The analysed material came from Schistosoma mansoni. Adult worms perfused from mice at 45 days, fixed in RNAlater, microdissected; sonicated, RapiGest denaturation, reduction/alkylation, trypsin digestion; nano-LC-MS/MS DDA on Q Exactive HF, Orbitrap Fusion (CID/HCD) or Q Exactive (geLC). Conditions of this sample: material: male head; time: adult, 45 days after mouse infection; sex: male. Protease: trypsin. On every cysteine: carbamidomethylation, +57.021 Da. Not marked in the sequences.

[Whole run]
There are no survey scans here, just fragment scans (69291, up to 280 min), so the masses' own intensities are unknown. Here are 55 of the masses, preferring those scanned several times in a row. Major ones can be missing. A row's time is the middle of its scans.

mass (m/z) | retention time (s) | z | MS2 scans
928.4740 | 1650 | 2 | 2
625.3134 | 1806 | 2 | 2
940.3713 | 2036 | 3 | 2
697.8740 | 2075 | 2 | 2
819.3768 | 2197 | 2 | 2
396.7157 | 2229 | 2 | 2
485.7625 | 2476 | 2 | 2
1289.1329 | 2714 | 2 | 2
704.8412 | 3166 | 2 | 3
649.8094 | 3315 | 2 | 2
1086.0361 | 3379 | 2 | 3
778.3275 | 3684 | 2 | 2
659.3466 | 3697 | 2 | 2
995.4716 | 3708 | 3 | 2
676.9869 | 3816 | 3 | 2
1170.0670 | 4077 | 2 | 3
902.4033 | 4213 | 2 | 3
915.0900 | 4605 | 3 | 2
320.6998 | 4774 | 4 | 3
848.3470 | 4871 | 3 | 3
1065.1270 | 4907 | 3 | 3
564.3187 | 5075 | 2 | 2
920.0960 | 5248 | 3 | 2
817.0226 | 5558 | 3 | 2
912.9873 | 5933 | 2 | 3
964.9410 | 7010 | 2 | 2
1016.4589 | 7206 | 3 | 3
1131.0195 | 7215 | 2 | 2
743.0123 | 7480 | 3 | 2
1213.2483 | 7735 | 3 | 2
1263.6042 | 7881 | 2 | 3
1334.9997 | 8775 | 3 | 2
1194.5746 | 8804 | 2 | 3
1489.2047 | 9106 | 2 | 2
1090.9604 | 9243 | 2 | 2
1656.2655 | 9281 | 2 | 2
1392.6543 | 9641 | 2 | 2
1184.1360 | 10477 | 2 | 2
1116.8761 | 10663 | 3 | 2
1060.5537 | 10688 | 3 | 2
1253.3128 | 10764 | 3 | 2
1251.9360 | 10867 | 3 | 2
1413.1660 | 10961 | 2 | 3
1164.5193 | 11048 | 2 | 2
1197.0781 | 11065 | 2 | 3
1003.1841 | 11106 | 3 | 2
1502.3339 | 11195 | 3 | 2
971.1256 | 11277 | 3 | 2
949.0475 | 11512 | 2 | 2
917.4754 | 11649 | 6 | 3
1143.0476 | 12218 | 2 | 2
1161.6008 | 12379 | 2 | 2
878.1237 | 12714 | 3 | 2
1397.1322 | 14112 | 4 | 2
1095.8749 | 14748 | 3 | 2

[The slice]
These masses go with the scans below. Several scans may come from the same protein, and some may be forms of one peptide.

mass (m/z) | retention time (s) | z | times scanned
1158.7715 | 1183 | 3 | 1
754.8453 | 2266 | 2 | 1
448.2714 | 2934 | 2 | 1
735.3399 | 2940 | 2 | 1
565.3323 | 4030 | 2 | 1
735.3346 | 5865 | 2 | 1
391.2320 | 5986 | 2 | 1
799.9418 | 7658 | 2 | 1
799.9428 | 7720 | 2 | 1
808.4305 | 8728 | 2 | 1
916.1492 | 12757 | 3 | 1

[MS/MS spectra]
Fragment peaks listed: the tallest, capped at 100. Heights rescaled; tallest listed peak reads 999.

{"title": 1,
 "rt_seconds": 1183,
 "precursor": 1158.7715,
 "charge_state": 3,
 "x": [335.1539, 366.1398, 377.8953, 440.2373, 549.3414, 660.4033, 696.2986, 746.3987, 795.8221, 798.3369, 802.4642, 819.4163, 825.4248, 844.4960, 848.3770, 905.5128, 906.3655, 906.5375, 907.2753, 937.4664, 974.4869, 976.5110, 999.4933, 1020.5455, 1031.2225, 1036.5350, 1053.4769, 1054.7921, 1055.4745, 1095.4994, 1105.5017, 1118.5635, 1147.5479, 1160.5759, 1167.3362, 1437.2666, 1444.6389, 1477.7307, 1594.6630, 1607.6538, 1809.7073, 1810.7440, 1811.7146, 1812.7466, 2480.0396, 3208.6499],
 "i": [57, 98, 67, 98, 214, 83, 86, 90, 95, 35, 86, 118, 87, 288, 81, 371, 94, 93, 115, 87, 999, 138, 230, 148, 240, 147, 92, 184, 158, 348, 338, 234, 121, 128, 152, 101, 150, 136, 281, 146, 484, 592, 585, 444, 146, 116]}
Ions assigned: nothing assigned
Potential peptides: none found

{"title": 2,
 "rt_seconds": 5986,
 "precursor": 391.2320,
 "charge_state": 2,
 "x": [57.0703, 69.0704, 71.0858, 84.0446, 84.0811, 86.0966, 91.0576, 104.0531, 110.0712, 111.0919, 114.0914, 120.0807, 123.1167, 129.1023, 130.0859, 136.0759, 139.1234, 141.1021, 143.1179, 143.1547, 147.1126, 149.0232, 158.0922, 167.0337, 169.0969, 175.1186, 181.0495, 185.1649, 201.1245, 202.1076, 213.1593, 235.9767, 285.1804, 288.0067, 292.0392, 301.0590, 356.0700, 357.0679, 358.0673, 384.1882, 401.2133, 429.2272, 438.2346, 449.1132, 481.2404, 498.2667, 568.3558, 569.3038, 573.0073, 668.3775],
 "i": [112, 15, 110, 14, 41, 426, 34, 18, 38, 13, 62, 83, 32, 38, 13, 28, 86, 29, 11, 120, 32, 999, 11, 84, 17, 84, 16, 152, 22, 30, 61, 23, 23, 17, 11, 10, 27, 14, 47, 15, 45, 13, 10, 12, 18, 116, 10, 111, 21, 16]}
Ions assigned: y1 = 175.1186 | y3 = 401.2133 | y4 = 498.2667 | y5 = 569.3038 | y6 = 668.3775 | b2 = 213.1593 | y1-NH3 = 158.0922 | y3-NH3 = 384.1882 | y4-NH3 = 481.2404 | a2 = 185.1649 | imm E-H2O = 84.0446 | imm L/I = 86.0966
Potential peptides:
1) IVAPPER	confident, 99%

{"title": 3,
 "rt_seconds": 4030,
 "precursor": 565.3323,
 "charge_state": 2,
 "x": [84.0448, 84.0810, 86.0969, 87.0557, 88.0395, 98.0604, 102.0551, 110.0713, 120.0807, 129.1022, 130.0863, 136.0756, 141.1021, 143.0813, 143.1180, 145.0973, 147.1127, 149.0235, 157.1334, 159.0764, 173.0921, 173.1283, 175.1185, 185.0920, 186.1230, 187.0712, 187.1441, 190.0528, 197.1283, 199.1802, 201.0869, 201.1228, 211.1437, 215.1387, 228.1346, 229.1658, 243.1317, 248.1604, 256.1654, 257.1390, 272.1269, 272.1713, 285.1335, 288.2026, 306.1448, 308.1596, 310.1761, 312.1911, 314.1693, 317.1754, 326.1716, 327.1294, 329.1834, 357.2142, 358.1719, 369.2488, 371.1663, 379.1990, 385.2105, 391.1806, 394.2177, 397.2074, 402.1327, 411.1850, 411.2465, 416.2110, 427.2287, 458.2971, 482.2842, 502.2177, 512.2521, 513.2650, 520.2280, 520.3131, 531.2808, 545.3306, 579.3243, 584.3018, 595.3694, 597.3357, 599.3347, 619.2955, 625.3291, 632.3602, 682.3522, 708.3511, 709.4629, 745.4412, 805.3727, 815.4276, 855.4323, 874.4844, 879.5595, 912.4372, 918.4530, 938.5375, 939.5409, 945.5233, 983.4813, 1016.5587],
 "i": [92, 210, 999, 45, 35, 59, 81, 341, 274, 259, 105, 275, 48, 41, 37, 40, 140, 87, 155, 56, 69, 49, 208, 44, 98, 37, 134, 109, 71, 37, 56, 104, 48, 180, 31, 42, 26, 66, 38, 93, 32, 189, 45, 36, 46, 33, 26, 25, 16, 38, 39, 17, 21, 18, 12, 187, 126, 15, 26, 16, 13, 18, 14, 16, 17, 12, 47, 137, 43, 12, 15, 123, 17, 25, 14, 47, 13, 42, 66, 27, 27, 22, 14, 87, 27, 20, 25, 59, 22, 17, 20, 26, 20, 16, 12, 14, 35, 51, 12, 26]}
Ions assigned: y1 = 147.1127 | y2 = 248.1604 | y4 = 458.2971 | y5 = 545.3306 | y6 = 632.3602 | y7 = 745.4412 | y8 = 874.4844 | y9 = 945.5233 | y10 = 1016.5587 | b3 = 256.1654 | b4 = 385.2105 | y1-H2O = 129.1022 | y1-NH3 = 130.0863 | a2 = 157.1334 | a4 = 357.2142 | internal PLT = 312.1911 | internal AEI = 314.1693 | imm E-H2O = 84.0448 | imm K-NH3 = 84.0810 | imm L/I = 86.0969 | imm E = 102.0551
Potential peptides:
1) IAAEISSPLTK	probable, 90%

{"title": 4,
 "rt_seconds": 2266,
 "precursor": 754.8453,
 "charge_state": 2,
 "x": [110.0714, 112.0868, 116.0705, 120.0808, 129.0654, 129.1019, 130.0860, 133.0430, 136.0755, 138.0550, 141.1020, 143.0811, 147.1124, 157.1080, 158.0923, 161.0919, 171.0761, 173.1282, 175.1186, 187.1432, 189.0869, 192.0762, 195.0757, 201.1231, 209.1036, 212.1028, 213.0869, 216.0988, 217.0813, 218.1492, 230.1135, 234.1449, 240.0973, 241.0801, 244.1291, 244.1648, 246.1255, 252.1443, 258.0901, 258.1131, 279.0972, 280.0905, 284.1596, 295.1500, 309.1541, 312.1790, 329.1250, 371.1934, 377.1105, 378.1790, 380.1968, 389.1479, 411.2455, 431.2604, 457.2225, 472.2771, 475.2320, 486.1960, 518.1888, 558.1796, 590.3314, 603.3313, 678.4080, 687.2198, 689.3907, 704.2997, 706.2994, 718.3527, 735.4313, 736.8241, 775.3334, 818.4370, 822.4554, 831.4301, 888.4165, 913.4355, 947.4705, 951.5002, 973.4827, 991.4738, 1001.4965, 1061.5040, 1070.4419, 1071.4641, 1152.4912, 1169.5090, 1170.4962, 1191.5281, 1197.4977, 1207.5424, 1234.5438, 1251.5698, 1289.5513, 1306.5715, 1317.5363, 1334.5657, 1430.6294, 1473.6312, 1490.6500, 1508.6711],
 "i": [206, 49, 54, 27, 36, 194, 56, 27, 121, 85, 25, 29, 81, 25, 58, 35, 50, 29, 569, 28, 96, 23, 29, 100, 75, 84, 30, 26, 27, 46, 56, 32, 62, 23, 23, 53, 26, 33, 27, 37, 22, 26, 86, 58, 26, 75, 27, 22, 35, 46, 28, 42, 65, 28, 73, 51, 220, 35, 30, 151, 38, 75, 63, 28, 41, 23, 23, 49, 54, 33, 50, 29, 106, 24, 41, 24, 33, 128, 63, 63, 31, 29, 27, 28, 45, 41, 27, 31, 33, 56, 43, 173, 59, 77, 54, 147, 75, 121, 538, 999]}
Ions assigned: y1 = 175.1186 | y2 = 312.1790 | y3 = 411.2455 | y6 = 678.4080 | y7 = 735.4313 | y8 = 822.4554 | y9 = 951.5002 | y11 = 1251.5698 | b2 = 258.1131 | b4 = 558.1796 | b5 = 687.2198 | b11 = 1197.4977 | b12 = 1334.5657 | y1-H2O = 157.1080 | y1-NH3 = 158.0923 | y2-NH3 = 295.1500 | y10-NH3 = 1071.4641 | y11-NH3 = 1234.5438 | b2-H2O = 240.0973 | b2-NH3 = 241.0801 | b12-NH3 = 1317.5363 | a2 = 230.1135 | a11 = 1169.5090 | a12 = 1306.5715 | prec = 1508.6711 | internal GPG = 212.1028 | imm H = 110.0714 | imm R-NH3 = 112.0868 | imm Y = 136.0755
Potential peptides:
1) QEYDESGPGIVHR + a sodium ion in place of a proton (+21.982 Da) (site open)	probable, 90%

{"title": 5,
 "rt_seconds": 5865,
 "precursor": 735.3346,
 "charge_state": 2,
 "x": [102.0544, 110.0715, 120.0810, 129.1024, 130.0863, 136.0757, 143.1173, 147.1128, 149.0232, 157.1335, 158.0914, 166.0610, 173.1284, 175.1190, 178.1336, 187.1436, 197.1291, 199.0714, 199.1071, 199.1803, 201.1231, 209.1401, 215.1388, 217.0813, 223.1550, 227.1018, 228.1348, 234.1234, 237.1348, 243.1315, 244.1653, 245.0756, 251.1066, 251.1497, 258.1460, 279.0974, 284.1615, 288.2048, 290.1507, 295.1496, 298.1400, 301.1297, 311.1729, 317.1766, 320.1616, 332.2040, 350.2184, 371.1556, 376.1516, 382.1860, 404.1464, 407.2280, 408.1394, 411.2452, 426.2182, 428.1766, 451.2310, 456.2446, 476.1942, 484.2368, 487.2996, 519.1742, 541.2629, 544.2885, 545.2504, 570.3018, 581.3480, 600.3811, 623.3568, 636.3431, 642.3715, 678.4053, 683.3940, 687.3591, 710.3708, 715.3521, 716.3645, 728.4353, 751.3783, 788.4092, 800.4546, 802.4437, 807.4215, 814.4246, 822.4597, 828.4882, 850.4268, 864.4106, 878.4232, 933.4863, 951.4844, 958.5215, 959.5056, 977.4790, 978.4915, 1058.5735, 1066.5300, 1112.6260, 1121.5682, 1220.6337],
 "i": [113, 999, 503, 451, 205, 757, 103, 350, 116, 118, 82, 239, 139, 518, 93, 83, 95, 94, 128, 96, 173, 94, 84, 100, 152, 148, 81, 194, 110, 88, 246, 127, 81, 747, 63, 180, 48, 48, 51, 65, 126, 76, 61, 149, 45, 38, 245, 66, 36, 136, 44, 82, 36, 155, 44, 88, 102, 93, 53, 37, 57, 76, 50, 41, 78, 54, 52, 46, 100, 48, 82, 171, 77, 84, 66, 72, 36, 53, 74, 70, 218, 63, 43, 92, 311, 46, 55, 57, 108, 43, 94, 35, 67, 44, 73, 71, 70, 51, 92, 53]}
Relative to scan 4, the neutral mass is about 39.02 Da lighter. The peaks in common include scan 4's y1, y3, y6 and y8.
Ions assigned: y1 = 175.1190 | y3 = 411.2452 | y5 = 581.3480 | y6 = 678.4053 | y8 = 822.4597 | y10 = 1066.5300 | b3 = 404.1464 | b4 = 519.1742 | y1-NH3 = 158.0914 | y2-NH3 = 295.1496 | y9-H2O = 933.4863 | a3 = 376.1516 | internal ESGP = 371.1556 | internal EYD = 408.1394 | imm E = 102.0544 | imm H = 110.0715 | imm Y = 136.0757
Potential peptides:
1) (pyro)-QEYDESGPGIVHR	confident, 99%
Another precursor seems to contribute: LHVYGLPFHYPK, charge 2, m/z 735.90; its peaks: y1 = 147.1128 | y2 = 244.1653 | b2 = 251.1497 | b3 = 350.2184 | y3 = 407.2280 | y4 = 544.2885 | b5 = 570.3018 | y6 = 788.4092 | y8 = 958.5215

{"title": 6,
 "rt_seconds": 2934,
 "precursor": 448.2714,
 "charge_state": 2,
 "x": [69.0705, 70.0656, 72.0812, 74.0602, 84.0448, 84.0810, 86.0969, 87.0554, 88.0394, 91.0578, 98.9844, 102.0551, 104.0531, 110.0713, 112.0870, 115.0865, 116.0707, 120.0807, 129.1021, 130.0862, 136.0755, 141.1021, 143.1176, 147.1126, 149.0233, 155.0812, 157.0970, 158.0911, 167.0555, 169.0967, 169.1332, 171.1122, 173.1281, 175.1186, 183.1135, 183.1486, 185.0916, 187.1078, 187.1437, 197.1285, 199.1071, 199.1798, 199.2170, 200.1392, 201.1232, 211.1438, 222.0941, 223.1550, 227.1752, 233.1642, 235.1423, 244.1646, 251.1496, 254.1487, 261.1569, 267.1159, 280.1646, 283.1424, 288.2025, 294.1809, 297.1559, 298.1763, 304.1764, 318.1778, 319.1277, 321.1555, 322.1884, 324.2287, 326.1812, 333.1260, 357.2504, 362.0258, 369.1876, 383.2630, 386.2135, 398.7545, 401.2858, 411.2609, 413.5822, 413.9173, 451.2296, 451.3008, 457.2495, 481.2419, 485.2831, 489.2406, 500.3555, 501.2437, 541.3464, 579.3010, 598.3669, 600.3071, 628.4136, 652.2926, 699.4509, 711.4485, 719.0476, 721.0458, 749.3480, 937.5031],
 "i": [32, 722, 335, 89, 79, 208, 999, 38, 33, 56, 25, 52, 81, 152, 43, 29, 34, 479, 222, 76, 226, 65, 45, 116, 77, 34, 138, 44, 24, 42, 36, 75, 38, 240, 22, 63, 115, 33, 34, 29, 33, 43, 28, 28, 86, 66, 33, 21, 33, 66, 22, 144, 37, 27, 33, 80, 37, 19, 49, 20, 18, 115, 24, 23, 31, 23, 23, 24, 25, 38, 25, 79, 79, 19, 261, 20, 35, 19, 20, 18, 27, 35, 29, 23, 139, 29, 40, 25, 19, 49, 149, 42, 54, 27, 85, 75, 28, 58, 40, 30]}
Ions assigned: y1 = 175.1186 | y4 = 386.2135 | y5 = 485.2831 | y6 = 598.3669 | y7 = 711.4485 | b2 = 185.0916 | b3 = 298.1763 | b4 = 411.2609 | y1-NH3 = 158.0911 | y4-NH3 = 369.1876 | b3-H2O = 280.1646 | a2 = 157.0970 | a4 = 383.2630 | internal PG = 155.0812 | internal VP-CO = 169.1332 | internal PL-CO = 183.1486 | internal VP = 197.1285 | internal LL-CO = 199.1798 | internal PL = 211.1438 | internal LL = 227.1752 | internal VPG = 254.1487 | internal PLL = 324.2287 | imm P = 70.0656 | imm V = 72.0812 | imm L/I = 86.0969 | imm R-NH3 = 112.0870
Potential peptides:
1) SPLLVPGGR	confident, 99%

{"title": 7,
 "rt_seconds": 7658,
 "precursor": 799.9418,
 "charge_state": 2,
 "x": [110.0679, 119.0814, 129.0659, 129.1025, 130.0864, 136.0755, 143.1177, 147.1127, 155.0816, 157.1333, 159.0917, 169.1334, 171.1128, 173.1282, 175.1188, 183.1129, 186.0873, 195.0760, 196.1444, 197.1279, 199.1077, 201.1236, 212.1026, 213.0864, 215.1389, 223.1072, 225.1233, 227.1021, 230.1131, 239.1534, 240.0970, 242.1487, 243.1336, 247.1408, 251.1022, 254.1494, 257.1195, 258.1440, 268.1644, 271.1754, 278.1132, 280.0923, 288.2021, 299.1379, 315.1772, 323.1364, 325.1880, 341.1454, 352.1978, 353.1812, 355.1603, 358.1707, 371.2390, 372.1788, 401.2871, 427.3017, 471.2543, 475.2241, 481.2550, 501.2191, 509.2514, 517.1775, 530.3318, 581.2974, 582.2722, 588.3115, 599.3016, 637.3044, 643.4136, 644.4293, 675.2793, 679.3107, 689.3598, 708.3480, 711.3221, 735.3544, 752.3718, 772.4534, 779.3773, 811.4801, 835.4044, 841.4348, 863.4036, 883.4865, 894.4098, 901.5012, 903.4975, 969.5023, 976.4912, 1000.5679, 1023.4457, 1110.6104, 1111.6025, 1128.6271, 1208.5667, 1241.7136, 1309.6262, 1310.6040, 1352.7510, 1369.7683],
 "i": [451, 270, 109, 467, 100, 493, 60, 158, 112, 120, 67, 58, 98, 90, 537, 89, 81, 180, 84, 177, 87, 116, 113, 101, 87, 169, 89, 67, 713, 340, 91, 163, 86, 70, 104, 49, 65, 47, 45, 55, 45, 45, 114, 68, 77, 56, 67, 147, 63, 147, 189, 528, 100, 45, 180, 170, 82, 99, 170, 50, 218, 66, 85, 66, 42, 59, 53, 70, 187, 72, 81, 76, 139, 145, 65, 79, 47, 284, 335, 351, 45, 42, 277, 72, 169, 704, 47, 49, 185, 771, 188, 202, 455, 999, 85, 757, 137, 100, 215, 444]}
Ions assigned: y1 = 175.1188 | y2 = 288.2021 | y3 = 401.2871 | y4 = 530.3318 | y5 = 643.4136 | y6 = 772.4534 | y7 = 901.5012 | y8 = 1000.5679 | y9 = 1128.6271 | y10 = 1241.7136 | y11 = 1369.7683 | b2 = 230.1131 | b3 = 358.1707 | b4 = 471.2543 | y2-NH3 = 271.1754 | y7-H2O = 883.4865 | y9-H2O = 1110.6104 | y9-NH3 = 1111.6025 | y11-NH3 = 1352.7510 | b2-H2O = 212.1026 | b2-NH3 = 213.0864 | b3-NH3 = 341.1454 | b5-H2O = 581.2974 | internal EL-CO = 215.1389 | internal EL-H2O = 225.1233 | internal QI = 242.1487 | internal EL = 243.1336 | internal EEL = 372.1788 | internal EELE = 501.2191
Potential peptides:
1) TQQIQVEELEILR	confident, 99%

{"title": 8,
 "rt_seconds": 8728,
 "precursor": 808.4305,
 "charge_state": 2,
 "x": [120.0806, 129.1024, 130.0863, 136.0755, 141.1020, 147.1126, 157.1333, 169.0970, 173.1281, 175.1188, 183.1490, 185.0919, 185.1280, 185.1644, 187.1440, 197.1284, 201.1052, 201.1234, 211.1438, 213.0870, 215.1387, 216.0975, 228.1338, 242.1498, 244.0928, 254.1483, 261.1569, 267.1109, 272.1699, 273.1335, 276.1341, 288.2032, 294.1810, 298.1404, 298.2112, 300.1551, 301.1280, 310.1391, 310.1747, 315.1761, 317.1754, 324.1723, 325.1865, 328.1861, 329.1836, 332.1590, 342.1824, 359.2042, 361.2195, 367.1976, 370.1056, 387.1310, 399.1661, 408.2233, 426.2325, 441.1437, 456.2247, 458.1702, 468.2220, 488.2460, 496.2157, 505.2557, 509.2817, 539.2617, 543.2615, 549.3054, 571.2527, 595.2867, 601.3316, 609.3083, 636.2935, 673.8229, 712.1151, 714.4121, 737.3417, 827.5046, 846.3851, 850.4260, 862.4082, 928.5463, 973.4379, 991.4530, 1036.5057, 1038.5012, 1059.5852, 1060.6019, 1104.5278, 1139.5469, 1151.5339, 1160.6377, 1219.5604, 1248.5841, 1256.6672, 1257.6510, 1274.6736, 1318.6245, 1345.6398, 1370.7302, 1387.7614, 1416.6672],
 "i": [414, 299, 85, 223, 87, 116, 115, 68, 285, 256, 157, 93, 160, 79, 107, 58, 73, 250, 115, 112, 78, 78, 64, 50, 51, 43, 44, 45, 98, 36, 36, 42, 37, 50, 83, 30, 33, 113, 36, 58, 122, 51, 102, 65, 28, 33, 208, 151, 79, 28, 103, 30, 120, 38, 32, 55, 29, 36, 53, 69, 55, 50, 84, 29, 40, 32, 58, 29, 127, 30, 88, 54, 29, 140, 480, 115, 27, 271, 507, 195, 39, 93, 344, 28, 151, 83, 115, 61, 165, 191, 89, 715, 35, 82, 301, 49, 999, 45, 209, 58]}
Ions assigned: y1 = 175.1188 | y2 = 272.1699 | y3 = 359.2042 | y4 = 488.2460 | y5 = 601.3316 | y6 = 714.4121 | y7 = 827.5046 | y8 = 928.5463 | y9 = 1059.5852 | y10 = 1160.6377 | y11 = 1274.6736 | y12 = 1387.7614 | b3 = 342.1824 | b4 = 456.2247 | b11 = 1257.6510 | y11-H2O = 1256.6672 | y12-NH3 = 1370.7302 | b3-H2O = 324.1723 | b5-H2O = 539.2617 | a2 = 201.1052 | internal PLN = 325.1865 | internal LNT = 329.1836 | internal PLNT = 426.2325
Potential peptides:
1) MPLNTMTLIIESPR	confident, 99%
Another precursor seems to contribute: SIAPPDWITMCVAR, charge 2, m/z 808.90; its peaks: b2 = 201.1234 | y4 = 505.2557 | y5 = 636.2935 | y6 = 737.3417 | y7 = 850.4260 | y8 = 1036.5057 | y9 = 1151.5339 | y10 = 1248.5841 | y11 = 1345.6398 | y12 = 1416.6672

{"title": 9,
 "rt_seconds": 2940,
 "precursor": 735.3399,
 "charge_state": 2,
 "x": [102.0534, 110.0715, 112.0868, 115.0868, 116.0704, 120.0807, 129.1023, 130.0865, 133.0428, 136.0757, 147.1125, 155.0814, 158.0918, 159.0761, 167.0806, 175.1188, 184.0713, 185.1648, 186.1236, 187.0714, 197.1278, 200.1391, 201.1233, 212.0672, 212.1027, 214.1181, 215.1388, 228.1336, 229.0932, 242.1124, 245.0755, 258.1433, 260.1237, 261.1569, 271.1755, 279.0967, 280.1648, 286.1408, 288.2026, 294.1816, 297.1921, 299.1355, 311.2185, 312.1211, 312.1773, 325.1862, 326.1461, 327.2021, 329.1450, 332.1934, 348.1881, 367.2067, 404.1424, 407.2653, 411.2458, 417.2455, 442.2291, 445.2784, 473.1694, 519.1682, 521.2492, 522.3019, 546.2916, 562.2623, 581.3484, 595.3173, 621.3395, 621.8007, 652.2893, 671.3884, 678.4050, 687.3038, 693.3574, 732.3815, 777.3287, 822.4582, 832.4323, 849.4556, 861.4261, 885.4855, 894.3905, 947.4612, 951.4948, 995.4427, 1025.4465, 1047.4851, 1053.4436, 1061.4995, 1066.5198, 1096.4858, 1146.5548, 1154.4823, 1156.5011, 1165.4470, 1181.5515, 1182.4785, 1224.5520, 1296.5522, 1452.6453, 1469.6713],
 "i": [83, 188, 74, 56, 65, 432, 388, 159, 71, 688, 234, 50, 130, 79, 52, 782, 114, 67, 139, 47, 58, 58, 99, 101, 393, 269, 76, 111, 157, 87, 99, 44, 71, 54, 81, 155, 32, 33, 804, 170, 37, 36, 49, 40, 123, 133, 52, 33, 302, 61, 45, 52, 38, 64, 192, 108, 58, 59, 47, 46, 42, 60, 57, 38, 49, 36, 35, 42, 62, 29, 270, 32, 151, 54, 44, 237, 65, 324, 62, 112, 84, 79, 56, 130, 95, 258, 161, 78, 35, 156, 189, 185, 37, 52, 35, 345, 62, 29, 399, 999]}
Ions assigned: y1 = 175.1188 | y2 = 288.2026 | y3 = 417.2455 | y4 = 546.2916 | y5 = 693.3574 | y6 = 849.4556 | b2 = 229.0932 | b6 = 777.3287 | b8 = 1053.4436 | b9 = 1182.4785 | y1-NH3 = 158.0918 | y2-NH3 = 271.1755 | y6-NH3 = 832.4323 | y7-NH3 = 947.4612 | y8-NH3 = 1061.4995 | b2-NH3 = 212.0672 | b9-NH3 = 1165.4470 | a8 = 1025.4465 | a9 = 1154.4823 | prec = 1469.6713 | internal RFEE = 562.2623 | imm E = 102.0534 | imm R-NH3 = 112.0868 | imm F = 120.0807 | imm Y = 136.0757
Potential peptides:
1) NNYNDRFEEIR	probable, 90%

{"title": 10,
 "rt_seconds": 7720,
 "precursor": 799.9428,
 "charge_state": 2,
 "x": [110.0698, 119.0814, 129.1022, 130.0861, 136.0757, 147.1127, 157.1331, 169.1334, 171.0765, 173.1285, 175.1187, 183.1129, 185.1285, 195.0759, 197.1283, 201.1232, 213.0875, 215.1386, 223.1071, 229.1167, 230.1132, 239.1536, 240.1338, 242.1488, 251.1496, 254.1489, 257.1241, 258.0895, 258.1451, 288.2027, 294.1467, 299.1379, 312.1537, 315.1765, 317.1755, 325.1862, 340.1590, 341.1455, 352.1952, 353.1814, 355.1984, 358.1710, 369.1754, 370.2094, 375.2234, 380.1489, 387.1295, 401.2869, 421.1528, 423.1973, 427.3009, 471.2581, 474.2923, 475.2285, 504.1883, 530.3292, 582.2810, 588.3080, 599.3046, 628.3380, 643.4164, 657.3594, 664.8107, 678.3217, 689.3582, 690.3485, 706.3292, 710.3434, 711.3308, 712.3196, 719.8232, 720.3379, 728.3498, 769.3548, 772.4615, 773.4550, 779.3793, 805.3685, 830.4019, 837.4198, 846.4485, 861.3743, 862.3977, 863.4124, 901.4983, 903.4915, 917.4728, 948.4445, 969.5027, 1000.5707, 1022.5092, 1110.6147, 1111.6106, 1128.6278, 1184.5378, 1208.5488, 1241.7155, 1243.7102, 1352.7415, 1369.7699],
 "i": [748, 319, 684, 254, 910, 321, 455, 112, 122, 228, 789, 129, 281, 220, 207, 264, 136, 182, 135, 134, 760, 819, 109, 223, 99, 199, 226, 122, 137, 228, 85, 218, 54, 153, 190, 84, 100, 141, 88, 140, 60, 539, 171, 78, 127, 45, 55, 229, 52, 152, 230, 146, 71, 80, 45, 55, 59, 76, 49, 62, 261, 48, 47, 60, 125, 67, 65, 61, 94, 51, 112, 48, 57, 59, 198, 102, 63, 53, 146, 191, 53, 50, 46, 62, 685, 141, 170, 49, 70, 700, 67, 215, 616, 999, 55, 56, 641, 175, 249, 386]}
Same precursor as scan 7. The peaks in common include that scan's y4, y5, y6, y7, y8, y9, y10 and y11.
Ions assigned: y1 = 175.1187 | y2 = 288.2027 | y3 = 401.2869 | y4 = 530.3292 | y5 = 643.4164 | y6 = 772.4615 | y7 = 901.4983 | y8 = 1000.5707 | y9 = 1128.6278 | y10 = 1241.7155 | y11 = 1369.7699 | b2 = 230.1132 | b3 = 358.1710 | b4 = 471.2581 | y9-H2O = 1110.6147 | y9-NH3 = 1111.6106 | y11-NH3 = 1352.7415 | b2-NH3 = 213.0875 | b3-H2O = 340.1590 | b3-NH3 = 341.1455 | b5-NH3 = 582.2810 | internal QQI = 370.2094
Potential peptides:
1) TQQIQVEELEILR	confident, 99%

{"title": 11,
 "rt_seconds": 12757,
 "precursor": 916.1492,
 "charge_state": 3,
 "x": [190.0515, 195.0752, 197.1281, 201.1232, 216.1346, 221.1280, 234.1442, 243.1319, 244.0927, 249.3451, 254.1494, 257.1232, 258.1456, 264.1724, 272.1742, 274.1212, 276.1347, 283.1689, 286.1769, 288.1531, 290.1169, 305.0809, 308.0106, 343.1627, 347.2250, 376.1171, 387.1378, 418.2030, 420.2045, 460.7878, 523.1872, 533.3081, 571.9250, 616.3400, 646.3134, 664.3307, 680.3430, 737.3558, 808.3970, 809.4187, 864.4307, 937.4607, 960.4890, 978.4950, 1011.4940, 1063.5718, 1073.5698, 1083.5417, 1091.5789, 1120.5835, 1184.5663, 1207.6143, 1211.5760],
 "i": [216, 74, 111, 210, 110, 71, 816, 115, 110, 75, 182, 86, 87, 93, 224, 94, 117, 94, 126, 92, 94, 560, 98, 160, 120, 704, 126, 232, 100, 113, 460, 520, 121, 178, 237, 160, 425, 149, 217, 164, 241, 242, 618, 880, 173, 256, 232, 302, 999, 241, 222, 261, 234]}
Ions assigned: y2 = 234.1442 | y3 = 347.2250 | y4 = 533.3081 | y5 = 680.3430 | y6 = 808.3970 | y8 = 1083.5417 | y9 = 1184.5663 | b5 = 664.3307 | b9 = 978.4950 | b10 = 1091.5789 | y2-H2O = 216.1346 | y5-CH4SO = 616.3400 | b9-H2O = 960.4890 | b10-H2O = 1073.5698 | a2 = 264.1724 | internal SI = 201.1232 | internal QQ = 257.1232 | internal GSI = 258.1456 | internal FQ = 276.1347 | internal SLS = 288.1531
Potential peptides:
1) KYSVWIGGSILASLSTFQQM(ox)WISK	probable, 90%

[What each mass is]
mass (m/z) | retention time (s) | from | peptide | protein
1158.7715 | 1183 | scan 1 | no label | -
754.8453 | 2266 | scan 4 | QEYDESGPGIVHR, carrying a sodium ion in place of a proton (+21.982 Da) at an undetermined site | Actin-2 (P53471)
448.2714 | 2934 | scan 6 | SPLLVPGGR | Putative flotillin-1 (A0A3Q0KCQ0)
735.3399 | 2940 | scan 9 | NNYNDRFEEIR | 60S ribosomal protein L7a (A0A3Q0KV34)
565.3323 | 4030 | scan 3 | IAAEISSPLTK | Putative flotillin-1 (A0A3Q0KCQ0)
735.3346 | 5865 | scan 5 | (pyro)-QEYDESGPGIVHR | Actin-2 (P53471)
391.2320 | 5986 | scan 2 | IVAPPER | Actin-2 (P53471)
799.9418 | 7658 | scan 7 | TQQIQVEELEILR | Putative flotillin-1 (A0A3Q0KCQ0)
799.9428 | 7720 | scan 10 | TQQIQVEELEILR | Putative flotillin-1 (A0A3Q0KCQ0)
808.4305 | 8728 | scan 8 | MPLNTMTLIIESPR | Putative flotillin-1 (A0A3Q0KCQ0)
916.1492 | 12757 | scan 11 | KYSVWIGGSILASLSTFQQM(ox)WISK | Actin-2 (P53471)

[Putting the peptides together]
- Scans 2, 4, 5 and 11: 3 peptides of Actin-2 (P53471). These scans cover residues 330-373 of its 376 residues.
- Scans 3, 6, 7, 8 and 10: 4 peptides of Putative flotillin-1 (A0A3Q0KCQ0). These scans cover residues 23-31, 44-57, 265-277 and 367-377 of its 426 residues.